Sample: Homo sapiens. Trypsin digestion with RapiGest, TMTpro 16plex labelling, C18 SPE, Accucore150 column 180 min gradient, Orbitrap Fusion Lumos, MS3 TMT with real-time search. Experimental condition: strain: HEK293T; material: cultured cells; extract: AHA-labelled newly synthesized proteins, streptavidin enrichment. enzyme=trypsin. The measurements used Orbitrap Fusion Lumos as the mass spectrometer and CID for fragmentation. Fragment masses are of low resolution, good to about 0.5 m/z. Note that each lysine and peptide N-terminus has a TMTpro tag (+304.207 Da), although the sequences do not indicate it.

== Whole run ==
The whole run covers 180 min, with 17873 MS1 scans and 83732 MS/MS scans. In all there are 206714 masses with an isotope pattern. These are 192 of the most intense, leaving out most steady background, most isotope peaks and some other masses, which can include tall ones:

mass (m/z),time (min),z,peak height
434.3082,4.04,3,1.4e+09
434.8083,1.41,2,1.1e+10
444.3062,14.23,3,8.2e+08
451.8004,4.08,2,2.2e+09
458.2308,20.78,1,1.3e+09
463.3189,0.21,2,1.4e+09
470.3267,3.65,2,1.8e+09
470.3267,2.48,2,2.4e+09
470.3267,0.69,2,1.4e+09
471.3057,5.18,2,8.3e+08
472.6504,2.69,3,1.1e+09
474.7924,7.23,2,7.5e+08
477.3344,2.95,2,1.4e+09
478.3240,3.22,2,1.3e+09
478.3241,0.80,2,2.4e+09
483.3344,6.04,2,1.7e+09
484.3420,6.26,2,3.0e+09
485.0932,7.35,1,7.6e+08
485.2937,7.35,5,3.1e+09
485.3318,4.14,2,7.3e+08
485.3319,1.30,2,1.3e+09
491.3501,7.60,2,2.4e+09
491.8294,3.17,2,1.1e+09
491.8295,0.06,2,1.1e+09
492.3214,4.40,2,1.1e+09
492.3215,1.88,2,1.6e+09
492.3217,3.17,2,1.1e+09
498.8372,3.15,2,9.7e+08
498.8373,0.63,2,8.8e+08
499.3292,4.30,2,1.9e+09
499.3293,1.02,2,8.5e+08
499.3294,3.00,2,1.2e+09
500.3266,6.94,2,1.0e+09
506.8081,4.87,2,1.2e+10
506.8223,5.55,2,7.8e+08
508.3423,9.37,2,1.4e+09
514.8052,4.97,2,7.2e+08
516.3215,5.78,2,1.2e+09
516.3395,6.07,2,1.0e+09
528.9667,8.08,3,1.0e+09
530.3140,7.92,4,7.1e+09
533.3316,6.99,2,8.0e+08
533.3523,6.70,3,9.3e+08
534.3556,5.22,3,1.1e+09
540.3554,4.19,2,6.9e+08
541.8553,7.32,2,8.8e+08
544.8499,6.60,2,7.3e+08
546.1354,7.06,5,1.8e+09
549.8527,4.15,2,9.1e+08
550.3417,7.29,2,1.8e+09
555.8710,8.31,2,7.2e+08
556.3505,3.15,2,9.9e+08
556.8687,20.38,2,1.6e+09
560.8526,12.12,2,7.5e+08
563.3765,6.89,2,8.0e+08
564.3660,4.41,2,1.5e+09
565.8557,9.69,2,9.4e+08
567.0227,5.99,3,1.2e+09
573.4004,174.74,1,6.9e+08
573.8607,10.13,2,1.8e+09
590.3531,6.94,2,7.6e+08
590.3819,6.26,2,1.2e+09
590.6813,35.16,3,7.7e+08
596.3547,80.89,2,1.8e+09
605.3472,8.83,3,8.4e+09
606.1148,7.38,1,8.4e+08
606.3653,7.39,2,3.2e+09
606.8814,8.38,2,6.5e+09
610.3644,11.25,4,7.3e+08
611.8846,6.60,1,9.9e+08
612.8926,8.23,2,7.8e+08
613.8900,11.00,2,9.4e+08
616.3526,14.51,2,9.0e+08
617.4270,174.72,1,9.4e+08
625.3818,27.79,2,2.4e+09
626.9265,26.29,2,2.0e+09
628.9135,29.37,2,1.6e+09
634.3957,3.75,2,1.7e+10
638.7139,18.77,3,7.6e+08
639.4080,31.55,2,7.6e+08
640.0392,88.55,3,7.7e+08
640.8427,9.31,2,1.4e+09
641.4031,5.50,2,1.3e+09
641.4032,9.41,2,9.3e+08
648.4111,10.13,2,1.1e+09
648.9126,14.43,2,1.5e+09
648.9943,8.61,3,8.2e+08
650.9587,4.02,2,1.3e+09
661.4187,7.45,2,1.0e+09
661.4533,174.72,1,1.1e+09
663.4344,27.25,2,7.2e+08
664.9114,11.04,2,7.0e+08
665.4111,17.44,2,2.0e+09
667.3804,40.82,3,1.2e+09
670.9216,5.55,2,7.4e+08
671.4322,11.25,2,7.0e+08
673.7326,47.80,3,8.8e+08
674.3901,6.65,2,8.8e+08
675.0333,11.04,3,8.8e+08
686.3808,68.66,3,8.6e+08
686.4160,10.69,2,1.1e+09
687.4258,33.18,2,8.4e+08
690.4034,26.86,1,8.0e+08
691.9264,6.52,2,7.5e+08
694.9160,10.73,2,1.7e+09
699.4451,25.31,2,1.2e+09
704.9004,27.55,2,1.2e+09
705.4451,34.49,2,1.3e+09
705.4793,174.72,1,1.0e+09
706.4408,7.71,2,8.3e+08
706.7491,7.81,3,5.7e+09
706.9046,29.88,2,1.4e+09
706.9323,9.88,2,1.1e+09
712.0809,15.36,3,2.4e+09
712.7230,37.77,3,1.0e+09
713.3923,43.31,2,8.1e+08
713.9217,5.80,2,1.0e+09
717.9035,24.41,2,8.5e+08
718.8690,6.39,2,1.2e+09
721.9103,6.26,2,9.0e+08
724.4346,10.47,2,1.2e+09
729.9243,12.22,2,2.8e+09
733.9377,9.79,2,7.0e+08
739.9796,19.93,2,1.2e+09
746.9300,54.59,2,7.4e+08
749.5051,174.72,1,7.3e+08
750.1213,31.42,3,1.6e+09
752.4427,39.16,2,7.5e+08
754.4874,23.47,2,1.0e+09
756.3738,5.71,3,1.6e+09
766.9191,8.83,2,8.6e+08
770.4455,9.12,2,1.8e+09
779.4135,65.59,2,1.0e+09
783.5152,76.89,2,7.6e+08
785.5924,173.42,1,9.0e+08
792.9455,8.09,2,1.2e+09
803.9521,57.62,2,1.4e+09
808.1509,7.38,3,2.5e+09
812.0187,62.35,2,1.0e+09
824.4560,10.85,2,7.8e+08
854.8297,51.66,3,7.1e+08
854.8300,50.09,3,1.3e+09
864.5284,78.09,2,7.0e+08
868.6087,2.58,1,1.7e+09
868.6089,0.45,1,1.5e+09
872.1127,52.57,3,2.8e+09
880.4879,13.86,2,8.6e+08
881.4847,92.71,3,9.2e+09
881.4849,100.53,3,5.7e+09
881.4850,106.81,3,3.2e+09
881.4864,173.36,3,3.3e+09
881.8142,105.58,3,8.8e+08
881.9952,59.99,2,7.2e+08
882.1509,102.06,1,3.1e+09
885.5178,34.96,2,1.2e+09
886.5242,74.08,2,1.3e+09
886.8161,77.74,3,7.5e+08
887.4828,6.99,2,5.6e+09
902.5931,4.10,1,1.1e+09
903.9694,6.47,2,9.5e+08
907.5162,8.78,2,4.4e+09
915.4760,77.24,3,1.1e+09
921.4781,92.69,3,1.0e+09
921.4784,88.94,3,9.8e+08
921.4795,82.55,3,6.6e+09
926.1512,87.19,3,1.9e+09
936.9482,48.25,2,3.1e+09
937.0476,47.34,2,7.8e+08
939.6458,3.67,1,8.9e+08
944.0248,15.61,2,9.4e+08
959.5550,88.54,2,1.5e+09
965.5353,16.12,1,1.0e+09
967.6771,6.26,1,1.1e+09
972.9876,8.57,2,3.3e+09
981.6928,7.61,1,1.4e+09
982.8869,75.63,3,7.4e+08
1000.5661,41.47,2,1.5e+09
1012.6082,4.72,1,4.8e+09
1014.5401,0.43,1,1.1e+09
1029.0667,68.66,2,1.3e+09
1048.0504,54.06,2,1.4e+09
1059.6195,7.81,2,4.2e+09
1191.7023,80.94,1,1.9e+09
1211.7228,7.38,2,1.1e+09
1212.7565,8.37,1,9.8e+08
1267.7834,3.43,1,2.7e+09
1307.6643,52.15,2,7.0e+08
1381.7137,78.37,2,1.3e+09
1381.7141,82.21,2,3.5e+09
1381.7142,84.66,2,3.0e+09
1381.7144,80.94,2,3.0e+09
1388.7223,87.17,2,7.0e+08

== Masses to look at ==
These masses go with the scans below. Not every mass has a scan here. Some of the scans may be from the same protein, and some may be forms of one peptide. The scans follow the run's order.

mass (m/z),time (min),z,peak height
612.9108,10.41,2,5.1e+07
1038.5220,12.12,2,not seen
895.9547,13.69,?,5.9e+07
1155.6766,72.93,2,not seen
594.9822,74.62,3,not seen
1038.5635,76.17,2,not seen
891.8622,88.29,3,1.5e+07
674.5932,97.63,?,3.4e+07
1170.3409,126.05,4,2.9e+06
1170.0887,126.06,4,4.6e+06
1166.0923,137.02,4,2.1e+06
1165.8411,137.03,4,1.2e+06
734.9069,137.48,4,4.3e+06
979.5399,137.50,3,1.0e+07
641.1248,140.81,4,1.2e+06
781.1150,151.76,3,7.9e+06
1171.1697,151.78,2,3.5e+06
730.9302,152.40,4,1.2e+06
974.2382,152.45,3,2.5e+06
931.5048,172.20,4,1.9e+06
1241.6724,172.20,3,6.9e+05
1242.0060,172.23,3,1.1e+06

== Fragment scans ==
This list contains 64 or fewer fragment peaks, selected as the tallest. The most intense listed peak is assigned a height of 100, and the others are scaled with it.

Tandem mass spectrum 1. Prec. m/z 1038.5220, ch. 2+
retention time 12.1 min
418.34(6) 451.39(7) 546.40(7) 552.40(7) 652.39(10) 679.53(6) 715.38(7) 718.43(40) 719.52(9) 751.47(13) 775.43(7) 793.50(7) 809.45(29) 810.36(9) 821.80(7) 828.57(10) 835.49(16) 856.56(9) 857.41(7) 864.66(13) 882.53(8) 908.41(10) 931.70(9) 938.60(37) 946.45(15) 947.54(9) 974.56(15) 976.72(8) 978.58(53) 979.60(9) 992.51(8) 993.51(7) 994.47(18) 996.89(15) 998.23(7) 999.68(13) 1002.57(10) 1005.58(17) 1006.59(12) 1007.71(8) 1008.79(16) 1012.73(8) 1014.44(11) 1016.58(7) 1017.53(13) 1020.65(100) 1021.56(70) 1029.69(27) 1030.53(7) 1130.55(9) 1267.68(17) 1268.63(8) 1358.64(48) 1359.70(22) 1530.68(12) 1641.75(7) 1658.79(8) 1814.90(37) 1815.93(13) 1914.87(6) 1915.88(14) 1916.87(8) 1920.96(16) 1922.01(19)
Assignment: LQGDANNLHGFEVDSR (high)
Annotation: 418.34 (b1), 546.40 (b2), 718.43 (b4), 719.52 (b4 13C), 809.45 (y7), 810.36 (y7 13C), 946.45 (y8), 947.54 (y8 13C), 1017.53 (b7), 1029.69 (p-H2O++), 1130.55 (b8), 1267.68 (b9), 1268.63 (b9 13C), 1358.64 (y12), 1359.70 (y12 13C), 1530.68 (y14), 1641.75 (y15-NH3), 1658.79 (y15), 1814.90 (b14), 1815.93 (b14 13C)

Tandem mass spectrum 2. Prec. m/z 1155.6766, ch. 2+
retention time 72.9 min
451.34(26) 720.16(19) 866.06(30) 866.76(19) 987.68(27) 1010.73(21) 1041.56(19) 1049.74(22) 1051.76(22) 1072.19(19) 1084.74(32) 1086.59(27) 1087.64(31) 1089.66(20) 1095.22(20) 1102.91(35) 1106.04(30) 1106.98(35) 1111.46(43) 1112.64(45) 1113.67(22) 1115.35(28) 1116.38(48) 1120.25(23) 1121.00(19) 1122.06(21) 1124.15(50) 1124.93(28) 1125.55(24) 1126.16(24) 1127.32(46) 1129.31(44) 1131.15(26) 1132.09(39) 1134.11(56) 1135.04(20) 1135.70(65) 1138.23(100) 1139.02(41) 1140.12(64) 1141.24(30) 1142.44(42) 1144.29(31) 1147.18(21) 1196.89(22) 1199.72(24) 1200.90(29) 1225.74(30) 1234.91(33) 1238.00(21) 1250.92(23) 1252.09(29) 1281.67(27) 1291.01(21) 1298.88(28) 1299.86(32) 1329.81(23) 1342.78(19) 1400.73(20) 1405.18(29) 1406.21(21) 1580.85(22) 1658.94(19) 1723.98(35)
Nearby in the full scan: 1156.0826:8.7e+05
Assignment: AILEQQVLSEELTTK (high)
Annotation: 451.34 (y1), 987.68 (b6), 1086.59 (b7), 1111.46 (y7), 1199.72 (b8)

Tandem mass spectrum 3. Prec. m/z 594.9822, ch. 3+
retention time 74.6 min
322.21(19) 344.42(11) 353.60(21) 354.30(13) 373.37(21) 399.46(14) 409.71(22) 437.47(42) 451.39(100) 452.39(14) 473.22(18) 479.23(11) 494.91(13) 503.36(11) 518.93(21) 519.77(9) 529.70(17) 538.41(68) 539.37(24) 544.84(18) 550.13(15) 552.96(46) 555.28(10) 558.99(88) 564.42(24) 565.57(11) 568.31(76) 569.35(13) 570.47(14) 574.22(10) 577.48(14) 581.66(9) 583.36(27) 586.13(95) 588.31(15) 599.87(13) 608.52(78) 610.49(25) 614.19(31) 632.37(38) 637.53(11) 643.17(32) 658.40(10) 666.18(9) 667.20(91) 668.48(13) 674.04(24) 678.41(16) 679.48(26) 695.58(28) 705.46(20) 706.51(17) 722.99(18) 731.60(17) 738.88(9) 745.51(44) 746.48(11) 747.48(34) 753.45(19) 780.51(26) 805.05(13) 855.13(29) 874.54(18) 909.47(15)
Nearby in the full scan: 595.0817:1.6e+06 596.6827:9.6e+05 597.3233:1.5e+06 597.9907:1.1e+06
Assignment: VDIIENQVMDFR (very high)
Annotation: 322.21 (y2), 494.91 (b6++), 558.99 (b7++), 568.31 (y4), 569.35 (y4 13C), 608.52 (b8++), 632.37 (b3), 667.20 (y5), 674.04 (b9++), 731.60 (b10++), 745.51 (b4), 746.48 (b4 13C), 805.05 (b11++), 874.54 (b5), 909.47 (y7)

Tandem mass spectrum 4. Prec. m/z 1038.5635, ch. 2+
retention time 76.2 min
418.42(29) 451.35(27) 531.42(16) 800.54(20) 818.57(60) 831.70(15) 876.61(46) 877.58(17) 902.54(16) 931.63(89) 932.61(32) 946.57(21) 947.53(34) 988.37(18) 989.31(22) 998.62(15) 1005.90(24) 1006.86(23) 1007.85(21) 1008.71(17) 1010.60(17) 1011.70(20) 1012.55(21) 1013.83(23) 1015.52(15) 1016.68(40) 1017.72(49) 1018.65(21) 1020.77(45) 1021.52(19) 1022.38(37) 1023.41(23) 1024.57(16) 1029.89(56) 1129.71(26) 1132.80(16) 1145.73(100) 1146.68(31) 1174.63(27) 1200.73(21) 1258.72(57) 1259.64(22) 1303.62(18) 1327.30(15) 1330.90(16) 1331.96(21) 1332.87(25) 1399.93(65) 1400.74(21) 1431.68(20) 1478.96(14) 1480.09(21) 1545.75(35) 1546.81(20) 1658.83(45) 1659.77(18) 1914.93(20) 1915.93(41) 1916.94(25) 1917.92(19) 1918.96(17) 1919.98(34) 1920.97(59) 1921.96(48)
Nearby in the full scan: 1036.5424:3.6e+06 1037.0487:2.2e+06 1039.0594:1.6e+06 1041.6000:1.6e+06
Assignment: LLNQENIESELNSLR (very high)
Annotation: 418.42 (b1), 531.42 (b2), 800.54 (y7-H2O), 818.57 (y7), 902.54 (b5), 947.53 (y8), 998.62 (b6-H2O), 1016.68 (b6), 1029.89 (p-H2O++), 1129.71 (b7), 1174.63 (y10), 1258.72 (b8), 1259.64 (b8 13C), 1303.62 (y11), 1431.68 (y12), 1545.75 (y13), 1546.81 (y13 13C), 1658.83 (y14), 1659.77 (y14 13C)

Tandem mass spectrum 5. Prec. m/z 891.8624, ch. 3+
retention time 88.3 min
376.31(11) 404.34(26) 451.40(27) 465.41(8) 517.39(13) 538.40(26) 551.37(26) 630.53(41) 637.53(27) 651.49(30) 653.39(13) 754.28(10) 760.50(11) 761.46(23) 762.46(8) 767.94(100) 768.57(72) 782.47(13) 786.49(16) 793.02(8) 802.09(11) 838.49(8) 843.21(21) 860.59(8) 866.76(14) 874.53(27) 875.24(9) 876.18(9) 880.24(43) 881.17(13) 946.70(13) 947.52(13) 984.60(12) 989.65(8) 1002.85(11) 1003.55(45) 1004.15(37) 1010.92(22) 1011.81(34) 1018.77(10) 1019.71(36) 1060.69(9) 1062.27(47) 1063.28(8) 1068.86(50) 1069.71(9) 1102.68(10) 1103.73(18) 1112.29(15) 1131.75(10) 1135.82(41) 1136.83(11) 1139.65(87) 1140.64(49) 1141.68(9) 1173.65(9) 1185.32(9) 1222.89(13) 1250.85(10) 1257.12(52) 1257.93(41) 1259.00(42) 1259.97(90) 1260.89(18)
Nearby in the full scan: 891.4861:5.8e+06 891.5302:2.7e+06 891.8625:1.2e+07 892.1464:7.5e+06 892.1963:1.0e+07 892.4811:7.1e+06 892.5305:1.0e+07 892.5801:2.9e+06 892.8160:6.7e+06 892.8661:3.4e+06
Assignment: VFPNQVLKPFLEDSK (very high)
Annotation: 376.31 (a1), 404.34 (b1), 451.40 (y1), 538.40 (y2), 551.37 (b2), 653.39 (y3), 767.94 (b8++), 782.47 (y4), 786.49 (y8++), 843.21 (y9++), 946.70 (b11++), 989.65 (b6), 1062.27 (y13++), 1068.86 (b13++), 1102.68 (b7), 1112.29 (b14++), 1135.82 (y14++), 1139.65 (y7), 1140.64 (y7 13C)

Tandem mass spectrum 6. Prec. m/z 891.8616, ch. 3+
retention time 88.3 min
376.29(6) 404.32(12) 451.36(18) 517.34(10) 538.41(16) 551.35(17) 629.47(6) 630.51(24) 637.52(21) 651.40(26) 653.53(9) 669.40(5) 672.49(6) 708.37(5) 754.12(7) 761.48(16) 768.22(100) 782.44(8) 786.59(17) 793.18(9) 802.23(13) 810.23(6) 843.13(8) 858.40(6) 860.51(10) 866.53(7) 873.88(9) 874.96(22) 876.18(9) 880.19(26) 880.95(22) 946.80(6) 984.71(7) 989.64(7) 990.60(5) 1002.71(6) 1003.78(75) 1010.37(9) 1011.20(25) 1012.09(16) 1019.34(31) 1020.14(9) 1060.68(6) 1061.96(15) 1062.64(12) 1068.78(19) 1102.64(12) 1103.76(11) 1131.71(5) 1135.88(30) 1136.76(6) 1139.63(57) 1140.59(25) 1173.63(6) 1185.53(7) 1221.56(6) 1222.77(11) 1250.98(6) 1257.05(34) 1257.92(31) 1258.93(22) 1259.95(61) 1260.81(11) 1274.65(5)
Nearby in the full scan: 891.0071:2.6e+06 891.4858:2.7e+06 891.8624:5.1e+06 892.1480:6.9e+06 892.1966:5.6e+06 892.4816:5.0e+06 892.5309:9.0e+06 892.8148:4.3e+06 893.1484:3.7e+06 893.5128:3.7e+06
The same precursor as scan 5 and at about the same time. The peaks in common include that scan's y2, y3, y4, y7, y8++, y9++, y13++ and y14++.
Assignment: VFPNQVLKPFLEDSK (very high)
Annotation: 376.29 (a1), 404.32 (b1), 451.36 (y1), 538.41 (y2), 551.35 (b2), 630.51 (b3-H2O), 653.53 (y3), 768.22 (b8++), 782.44 (y4), 786.59 (y8++), 843.13 (y9++), 946.80 (b11++), 989.64 (b6), 990.60 (b6 13C), 1011.20 (b12++), 1061.96 (y13++), 1068.78 (b13++), 1102.64 (b7), 1135.88 (y14++), 1139.63 (y7), 1140.59 (y7 13C)

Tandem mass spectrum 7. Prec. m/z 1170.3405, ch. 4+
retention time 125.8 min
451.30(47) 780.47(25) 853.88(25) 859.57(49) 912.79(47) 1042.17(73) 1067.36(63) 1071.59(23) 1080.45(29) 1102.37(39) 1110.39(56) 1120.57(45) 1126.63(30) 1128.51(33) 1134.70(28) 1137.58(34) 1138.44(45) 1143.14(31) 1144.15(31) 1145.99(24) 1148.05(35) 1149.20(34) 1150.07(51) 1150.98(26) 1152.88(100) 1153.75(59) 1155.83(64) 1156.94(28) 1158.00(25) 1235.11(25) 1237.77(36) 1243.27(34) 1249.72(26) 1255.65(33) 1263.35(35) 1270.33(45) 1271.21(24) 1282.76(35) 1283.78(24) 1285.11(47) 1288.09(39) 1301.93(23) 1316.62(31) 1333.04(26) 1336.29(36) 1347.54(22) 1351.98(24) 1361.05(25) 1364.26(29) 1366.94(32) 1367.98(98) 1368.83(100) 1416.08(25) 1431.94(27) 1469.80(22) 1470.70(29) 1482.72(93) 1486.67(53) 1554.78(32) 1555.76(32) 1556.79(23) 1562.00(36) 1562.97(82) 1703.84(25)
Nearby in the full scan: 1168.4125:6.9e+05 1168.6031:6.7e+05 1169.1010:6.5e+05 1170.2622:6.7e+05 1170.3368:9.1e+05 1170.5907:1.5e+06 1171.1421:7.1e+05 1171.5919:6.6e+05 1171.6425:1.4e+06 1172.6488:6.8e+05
Assignment: LQSGQFGDVGFNPYEPAVDFFSGDVM[+15.9949]IHPVTNRPADK with an M+2 precursor (low) or LQSGQFGDVGFNPYEPAVDFFSGDVMIH[+15.9949]PVTNRPADK with an M+2 precursor (very low) or LQSGQFGDVGFN[+0.9840]PYEPAVDFFSGDVM[+15.9949]IHPVTNRPADK with an M+1 precursor (very low)
Annotation, assuming the first: 451.30 (y1), 1137.58 (b8), 1301.93 (y9 or b21-H2O++), 1347.54 (b34+++), 1431.94 (y23++), 1554.78 (b12), 1555.76 (b12 13C), 1562.00 (y25++)

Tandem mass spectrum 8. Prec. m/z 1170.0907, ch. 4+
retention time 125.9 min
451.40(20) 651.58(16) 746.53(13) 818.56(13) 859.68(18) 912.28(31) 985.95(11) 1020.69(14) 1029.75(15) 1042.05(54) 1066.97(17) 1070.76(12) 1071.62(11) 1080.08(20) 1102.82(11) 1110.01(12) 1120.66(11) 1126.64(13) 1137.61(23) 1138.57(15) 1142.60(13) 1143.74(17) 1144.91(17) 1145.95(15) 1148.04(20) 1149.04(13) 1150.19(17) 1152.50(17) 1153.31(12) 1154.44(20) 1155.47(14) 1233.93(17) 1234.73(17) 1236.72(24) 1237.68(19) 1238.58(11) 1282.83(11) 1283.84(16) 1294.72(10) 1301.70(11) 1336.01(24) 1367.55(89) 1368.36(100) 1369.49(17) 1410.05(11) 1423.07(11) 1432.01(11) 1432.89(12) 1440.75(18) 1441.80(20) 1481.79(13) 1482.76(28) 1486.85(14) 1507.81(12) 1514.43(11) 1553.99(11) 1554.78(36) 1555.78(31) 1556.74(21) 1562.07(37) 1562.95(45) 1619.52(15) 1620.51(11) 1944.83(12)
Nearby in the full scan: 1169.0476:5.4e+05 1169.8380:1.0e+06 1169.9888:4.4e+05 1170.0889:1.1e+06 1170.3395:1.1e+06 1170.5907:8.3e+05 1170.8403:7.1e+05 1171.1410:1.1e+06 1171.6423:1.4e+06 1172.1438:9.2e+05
Assignment: LQSGQFGDVGFNPYEPAVDFFSGDVM[+15.9949]IHPVTNRPADK with an M+1 precursor (very low) or LQSGQFGDVGFN[+0.9840]PYEPAVDFFSGDVM[+15.9949]IHPVTNRPADK (very low) or LQ[+0.9840]SGQFGDVGFNPYEPAVDFFSGDVM[+15.9949]IHPVTNRPADK (very low)
Annotation, assuming the first: 451.40 (y1), 651.58 (y9++), 818.56 (b5), 912.28 (y22+++), 1102.82 (y17++), 1120.66 (b8-NH3), 1137.61 (b8), 1138.57 (b8 13C), 1233.93 (y19++), 1236.72 (b9), 1237.68 (b9 13C), 1301.70 (y9), 1367.55 (y22++), 1432.01 (y23++), 1440.75 (b11), 1441.80 (b11 13C), 1554.78 (b12), 1555.78 (b12 13C), 1562.07 (y25++), 1562.95 (b26++)

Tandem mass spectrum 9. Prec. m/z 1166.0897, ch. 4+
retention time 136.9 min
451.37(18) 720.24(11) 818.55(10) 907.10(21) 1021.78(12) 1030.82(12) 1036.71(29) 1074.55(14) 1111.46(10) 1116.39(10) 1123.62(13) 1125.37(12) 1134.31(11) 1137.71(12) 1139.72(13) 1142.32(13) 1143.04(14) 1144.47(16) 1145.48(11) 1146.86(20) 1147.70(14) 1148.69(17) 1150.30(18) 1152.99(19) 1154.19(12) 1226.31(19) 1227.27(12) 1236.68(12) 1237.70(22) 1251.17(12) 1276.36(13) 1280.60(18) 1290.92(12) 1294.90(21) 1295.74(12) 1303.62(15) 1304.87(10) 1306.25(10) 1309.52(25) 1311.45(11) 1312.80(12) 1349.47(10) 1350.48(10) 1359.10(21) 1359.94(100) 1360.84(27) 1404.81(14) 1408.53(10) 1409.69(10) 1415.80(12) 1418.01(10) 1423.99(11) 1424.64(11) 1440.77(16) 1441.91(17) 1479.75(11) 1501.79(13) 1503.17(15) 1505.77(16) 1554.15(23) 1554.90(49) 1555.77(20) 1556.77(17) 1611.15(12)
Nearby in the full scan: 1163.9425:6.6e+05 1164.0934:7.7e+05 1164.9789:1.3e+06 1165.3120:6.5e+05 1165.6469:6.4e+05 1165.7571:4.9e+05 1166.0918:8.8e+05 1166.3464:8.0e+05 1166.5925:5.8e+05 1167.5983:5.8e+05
Assignment: LQSGQFGDVGFNPYEPAVDFFSGDVMIHPVTN[+0.9840]RPADK (very low) or LQSGQFGDVGFNPYEPAVDFFSGDVMIHPVTNR[+0.9840]PADK (very low)
Same sequence; the site is what is uncertain.
Annotation, assuming the first: 451.37 (y1), 818.55 (b5), 907.10 (y22+++), 1021.78 (y16++), 1137.71 (b8), 1226.31 (y19++), 1236.68 (b9), 1311.45 (y21++), 1359.94 (y22++), 1424.64 (y23++), 1440.77 (b11), 1441.91 (b11 13C), 1505.77 (y24++)

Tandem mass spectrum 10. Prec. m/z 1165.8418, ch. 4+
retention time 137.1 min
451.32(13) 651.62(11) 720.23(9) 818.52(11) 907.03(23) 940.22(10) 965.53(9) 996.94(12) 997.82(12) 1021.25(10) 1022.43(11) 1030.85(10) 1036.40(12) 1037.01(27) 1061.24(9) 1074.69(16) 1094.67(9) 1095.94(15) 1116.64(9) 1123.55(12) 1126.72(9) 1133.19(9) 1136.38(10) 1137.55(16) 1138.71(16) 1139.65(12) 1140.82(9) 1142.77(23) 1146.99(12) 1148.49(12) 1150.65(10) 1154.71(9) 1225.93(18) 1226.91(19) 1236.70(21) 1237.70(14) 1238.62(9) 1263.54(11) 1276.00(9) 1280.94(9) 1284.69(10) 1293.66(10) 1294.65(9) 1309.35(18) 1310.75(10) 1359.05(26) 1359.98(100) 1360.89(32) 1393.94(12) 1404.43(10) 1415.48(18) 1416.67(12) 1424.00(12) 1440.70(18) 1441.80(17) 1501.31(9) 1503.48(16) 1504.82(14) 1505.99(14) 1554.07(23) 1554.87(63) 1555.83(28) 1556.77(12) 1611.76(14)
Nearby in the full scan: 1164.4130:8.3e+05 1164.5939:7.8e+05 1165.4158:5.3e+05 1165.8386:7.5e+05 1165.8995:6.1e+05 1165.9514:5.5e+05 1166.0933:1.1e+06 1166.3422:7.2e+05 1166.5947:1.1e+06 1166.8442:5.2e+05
Assignment: LQSGQFGDVGFNPYEPAVDFFSGDVMIHPVTNRPADK (very high)
Annotation: 451.32 (y1), 651.62 (y9++), 818.52 (b5), 965.53 (b6), 1021.25 (y16++ or b16++), 1022.43 (b7), 1036.40 (y25+++), 1094.67 (y17++), 1123.55 (y27+++), 1137.55 (b8), 1154.71 (b19-H2O++), 1225.93 (y19++), 1236.70 (b9), 1237.70 (b9 13C), 1284.69 (y9-NH3), 1293.66 (b10), 1294.65 (b10 13C), 1310.75 (y21++ or b21++), 1424.00 (y23++), 1440.70 (b11), 1441.80 (b11 13C), 1554.07 (y25++), 1554.87 (b12), 1555.83 (b12 13C), 1611.76 (b27++)

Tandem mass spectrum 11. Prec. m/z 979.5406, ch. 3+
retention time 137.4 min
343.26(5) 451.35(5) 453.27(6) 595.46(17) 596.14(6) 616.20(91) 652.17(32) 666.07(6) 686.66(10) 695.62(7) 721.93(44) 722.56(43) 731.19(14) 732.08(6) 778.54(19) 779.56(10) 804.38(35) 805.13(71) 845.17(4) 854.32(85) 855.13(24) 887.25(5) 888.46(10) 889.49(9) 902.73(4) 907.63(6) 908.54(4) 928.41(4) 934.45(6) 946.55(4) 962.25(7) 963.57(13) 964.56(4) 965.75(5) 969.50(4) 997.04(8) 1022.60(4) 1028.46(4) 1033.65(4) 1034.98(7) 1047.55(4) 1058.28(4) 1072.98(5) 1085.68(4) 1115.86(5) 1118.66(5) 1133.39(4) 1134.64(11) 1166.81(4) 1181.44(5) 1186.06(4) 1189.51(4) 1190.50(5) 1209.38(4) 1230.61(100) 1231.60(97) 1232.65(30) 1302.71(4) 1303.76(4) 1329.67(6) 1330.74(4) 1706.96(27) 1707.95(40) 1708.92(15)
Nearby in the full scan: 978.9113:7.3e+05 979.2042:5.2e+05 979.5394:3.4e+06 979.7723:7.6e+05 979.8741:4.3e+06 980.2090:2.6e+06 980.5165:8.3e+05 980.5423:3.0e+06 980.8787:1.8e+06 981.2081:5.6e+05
Assignment: LVAGSTDQLLSAFVPPEEPPLQPAR (high)
Annotation: 343.26 (y3), 453.27 (y4-H2O), 595.46 (b9++), 616.20 (y11++), 652.17 (b10++), 721.93 (b12-H2O++), 731.19 (b12++), 778.54 (y7), 779.56 (y7 13C), 804.38 (b13++), 845.17 (b14-H2O++), 854.32 (b14++), 902.73 (b15++), 907.63 (y8), 1189.51 (b9), 1230.61 (y11), 1231.60 (y11 13C), 1302.71 (b10), 1329.67 (y12), 1330.74 (y12 13C), 1706.96 (b14)

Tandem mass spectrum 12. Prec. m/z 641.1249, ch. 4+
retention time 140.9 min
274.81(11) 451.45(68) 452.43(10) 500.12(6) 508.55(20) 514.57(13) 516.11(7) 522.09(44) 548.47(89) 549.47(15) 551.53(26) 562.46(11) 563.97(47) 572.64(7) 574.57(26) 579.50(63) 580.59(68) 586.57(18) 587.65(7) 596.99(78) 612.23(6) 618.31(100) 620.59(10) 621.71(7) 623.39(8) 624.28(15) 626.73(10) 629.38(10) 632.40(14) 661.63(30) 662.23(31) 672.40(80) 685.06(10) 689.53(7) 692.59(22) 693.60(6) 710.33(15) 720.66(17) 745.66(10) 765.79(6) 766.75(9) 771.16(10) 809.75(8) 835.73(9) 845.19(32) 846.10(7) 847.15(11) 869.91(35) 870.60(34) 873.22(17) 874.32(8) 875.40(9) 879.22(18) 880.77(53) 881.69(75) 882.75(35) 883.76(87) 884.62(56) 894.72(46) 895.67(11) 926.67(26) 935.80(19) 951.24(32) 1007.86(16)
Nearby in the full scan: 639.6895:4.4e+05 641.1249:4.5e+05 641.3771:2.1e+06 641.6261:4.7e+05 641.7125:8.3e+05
Assignment: SALHTIAGALEATESLLQK (very high)
Annotation: 451.45 (y1), 452.43 (y1 13C), 500.12 (b7++), 548.47 (a3), 563.97 (b9++), 579.50 (y2), 620.59 (b10++), 662.23 (y9++), 685.06 (b11++), 692.59 (y3), 693.60 (y3 13C), 720.66 (b12++), 771.16 (b13++), 835.73 (b14++), 879.22 (b15++), 926.67 (b16-H2O++), 935.80 (b16++)

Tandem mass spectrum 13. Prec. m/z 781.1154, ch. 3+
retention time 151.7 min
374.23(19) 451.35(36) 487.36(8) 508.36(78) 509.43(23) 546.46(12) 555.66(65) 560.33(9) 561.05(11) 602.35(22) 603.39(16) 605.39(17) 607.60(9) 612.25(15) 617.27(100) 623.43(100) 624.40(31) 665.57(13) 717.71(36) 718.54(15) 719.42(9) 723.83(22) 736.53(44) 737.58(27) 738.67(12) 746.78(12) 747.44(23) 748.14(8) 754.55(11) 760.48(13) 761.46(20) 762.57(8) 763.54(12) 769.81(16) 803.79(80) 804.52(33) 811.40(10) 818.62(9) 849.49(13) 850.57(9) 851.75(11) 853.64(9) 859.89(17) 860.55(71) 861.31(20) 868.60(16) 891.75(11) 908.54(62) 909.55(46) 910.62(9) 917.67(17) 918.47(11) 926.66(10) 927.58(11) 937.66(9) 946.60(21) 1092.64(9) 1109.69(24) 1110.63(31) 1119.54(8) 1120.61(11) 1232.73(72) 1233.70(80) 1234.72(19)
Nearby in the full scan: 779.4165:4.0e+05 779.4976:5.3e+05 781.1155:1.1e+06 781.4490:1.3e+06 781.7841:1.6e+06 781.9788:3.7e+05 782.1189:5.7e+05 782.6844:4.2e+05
Assignment: LDLDFPNLPYLLDGK (very high)
Annotation: 451.35 (y1), 508.36 (y2), 509.43 (y2 13C), 555.66 (y7++), 560.33 (b7++), 605.39 (y3-H2O), 612.25 (y8++), 617.27 (b8++), 623.43 (y3), 624.40 (y3 13C), 665.57 (b9++), 717.71 (y10++), 736.53 (y4), 737.58 (y4 13C), 761.46 (b4), 762.57 (b4 13C), 803.79 (b11++), 849.49 (y5), 850.57 (y5 13C), 908.54 (b5), 909.55 (b5 13C), 917.67 (b13++), 1092.64 (y7-NH3), 1109.69 (y7), 1119.54 (b7), 1232.73 (b8)

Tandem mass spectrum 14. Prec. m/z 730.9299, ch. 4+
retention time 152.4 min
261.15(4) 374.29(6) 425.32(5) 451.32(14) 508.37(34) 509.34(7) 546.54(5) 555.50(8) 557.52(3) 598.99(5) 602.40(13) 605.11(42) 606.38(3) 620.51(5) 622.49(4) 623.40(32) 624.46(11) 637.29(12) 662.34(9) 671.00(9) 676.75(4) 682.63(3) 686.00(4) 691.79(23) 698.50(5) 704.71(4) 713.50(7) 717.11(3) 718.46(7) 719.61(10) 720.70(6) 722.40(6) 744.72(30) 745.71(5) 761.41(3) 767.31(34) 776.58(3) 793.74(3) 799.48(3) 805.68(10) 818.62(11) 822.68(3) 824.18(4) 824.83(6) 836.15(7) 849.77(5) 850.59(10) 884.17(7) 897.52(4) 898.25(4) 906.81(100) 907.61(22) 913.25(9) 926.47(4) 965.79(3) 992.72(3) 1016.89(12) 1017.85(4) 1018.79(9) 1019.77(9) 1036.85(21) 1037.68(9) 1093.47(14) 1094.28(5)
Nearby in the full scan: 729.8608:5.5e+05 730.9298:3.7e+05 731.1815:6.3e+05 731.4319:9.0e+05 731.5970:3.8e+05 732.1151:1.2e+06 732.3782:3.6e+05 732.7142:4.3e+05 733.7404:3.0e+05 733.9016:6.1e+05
Compared with scan 13, the neutral mass is about 579.37 Da heavier. The peaks in common include that scan's y1, y2 and y3. Moved by the same mass, divided by the ion's charge: that scan's b8++ to 906.81 (b10++ here), b11++ to 1093.47 (b13++ here).
Assignment: FKLDLDFPNLPYLLDGK (very high)
Annotation: 451.32 (y1), 508.37 (y2), 509.34 (y2 13C), 606.38 (y3-NH3), 623.40 (y3), 624.46 (y3 13C), 671.00 (b6++), 718.46 (y4-H2O), 744.72 (b7++), 906.81 (b10++), 1036.85 (b12++), 1093.47 (b13++)

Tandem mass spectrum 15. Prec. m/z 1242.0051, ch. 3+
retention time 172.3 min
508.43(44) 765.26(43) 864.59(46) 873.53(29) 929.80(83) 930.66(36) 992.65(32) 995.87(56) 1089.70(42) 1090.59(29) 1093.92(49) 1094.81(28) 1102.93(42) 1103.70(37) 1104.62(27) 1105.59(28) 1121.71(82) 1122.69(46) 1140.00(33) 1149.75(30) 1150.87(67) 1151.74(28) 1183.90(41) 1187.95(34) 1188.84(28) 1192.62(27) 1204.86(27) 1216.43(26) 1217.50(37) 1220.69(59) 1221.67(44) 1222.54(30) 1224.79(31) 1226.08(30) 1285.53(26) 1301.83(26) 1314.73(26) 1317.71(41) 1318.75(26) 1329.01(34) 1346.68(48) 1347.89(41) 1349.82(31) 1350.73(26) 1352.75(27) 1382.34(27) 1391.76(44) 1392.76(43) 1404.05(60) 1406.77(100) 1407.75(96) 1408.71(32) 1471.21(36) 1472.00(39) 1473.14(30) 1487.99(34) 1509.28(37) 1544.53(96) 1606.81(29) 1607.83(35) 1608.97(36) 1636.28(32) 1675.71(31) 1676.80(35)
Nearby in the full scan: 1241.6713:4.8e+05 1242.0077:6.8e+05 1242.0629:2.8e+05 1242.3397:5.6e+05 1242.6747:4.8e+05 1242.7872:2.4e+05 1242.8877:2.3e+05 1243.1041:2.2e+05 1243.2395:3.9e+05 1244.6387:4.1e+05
Assignment: AIAQSQSVQESLESLLQSIGEVEQNLEGK with an M+1 precursor (very low) or AIAQSQ[+0.9840]SVQESLESLLQSIGEVEQNLEGK (very low) or AIAQ[+0.9840]SQSVQESLESLLQSIGEVEQNLEGK (very low) or AIAQSQSVQESLESLLQ[+0.9840]SIGEVEQNLEGK (very low)
Annotation, assuming the first: 508.43 (y2), 864.59 (y5), 929.80 (b15-H2O++), 992.65 (y6), 1089.70 (b8), 1090.59 (b8 13C), 1102.93 (b18++), 1121.71 (y7), 1122.69 (y7 13C), 1187.95 (b20++), 1220.69 (y8), 1221.67 (y8 13C), 1301.83 (b22++), 1317.71 (y21++), 1346.68 (b10), 1349.82 (y9), 1350.73 (y9 13C), 1406.77 (y10), 1407.75 (y10 13C), 1606.81 (y12)

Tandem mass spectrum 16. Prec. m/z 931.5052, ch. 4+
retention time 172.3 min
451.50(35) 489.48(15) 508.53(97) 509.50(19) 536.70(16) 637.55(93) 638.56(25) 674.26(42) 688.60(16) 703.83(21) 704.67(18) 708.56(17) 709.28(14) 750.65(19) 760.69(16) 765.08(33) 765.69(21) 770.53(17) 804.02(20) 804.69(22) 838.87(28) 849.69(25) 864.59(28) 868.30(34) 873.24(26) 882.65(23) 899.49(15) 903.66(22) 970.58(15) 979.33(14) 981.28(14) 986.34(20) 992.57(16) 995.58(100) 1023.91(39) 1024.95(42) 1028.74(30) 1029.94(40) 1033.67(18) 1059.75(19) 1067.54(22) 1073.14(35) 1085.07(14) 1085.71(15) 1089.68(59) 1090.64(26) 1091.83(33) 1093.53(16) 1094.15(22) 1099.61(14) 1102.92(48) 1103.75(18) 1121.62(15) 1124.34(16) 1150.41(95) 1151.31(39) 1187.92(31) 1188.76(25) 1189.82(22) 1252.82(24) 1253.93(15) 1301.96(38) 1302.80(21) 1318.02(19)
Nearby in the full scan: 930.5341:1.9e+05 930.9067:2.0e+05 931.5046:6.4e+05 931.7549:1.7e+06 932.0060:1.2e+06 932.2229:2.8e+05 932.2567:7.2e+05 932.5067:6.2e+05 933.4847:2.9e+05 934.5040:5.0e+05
Assignment: AIAQSQSVQESLESLLQSIGEVEQNLEGK (very high)
Annotation: 451.50 (y1), 489.48 (b2), 508.53 (y2), 509.50 (y2 13C), 637.55 (y3), 638.56 (y3 13C), 688.60 (b4), 750.65 (y4), 760.69 (y11++), 804.02 (y12++), 864.59 (y5), 868.30 (y13++), 873.24 (b14-H2O++), 903.66 (b6), 981.28 (y15++), 986.34 (b16-H2O++), 992.57 (y6), 1024.95 (y16++), 1102.92 (b18++), 1121.62 (y7), 1150.41 (b19-H2O++), 1187.92 (b20++), 1301.96 (b22++), 1318.02 (y21++)

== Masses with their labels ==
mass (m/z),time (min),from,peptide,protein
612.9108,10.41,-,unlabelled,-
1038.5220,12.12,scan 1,LQGDANNLHGFEVDSR,POLR2H
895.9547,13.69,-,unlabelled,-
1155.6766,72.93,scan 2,AILEQQVLSEELTTK,MACF1
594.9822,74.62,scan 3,VDIIENQVMDFR,GSTM3
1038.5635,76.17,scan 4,LLNQENIESELNSLR,CENPE
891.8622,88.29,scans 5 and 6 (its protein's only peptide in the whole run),VFPNQVLKPFLEDSK,MRPL10 (rests on one peptide)
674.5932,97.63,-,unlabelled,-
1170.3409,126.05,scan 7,LQSGQFGDVGFNPYEPAVDFFSGDVM[+15.9949]IHPVTNRPADK with an M+2 precursor (uncertain),"BOP1, if the peptide is right"
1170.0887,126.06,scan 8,LQSGQFGDVGFNPYEPAVDFFSGDVM[+15.9949]IHPVTNRPADK with an M+1 precursor (only a guess),"BOP1, if the peptide is right"
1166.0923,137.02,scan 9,LQSGQFGDVGFNPYEPAVDFFSGDVMIHPVTN[+0.9840]RPADK (only a guess),"BOP1, if the peptide is right"
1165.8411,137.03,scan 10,LQSGQFGDVGFNPYEPAVDFFSGDVMIHPVTNRPADK,BOP1
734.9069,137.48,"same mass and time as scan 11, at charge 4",LVAGSTDQLLSAFVPPEEPPLQPAR,BOP1
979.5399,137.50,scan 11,LVAGSTDQLLSAFVPPEEPPLQPAR,BOP1
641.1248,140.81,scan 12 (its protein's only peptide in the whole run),SALHTIAGALEATESLLQK,FIRRM (rests on one peptide)
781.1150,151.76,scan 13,LDLDFPNLPYLLDGK,GSTM3
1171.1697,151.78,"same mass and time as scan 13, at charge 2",LDLDFPNLPYLLDGK,GSTM3
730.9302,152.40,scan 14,FKLDLDFPNLPYLLDGK,GSTM3
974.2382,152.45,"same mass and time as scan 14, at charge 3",FKLDLDFPNLPYLLDGK,GSTM3
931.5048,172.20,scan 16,AIAQSQSVQESLESLLQSIGEVEQNLEGK,MACF1
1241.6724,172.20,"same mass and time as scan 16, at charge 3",AIAQSQSVQESLESLLQSIGEVEQNLEGK,MACF1
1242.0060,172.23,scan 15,AIAQSQSVQESLESLLQSIGEVEQNLEGK with an M+1 precursor (only a guess),"MACF1, if the peptide is right"

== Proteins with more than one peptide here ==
- Scans 2 and 16: 2 peptides of Microtubule-actin cross-linking factor 1, isoforms 1/2/3/4/5 (MACF1, Q9UPN3). These scans cover residues 1463-1477 and 4110-4138 of its 7388 residues. Scan 15 may belong here too.
- Scans 3, 13 and 14: 3 peptides of Glutathione S-transferase Mu 3 (GSTM3, P21266). These scans cover residues 55-71 and 101-112 of its 225 residues.
- Scans 10 and 11: 2 peptides of Ribosome biogenesis protein BOP1 (BOP1, Q14137). These scans cover residues 207-243 and 490-514 of its 746 residues. Scans 7, 8 and 9 may belong here too.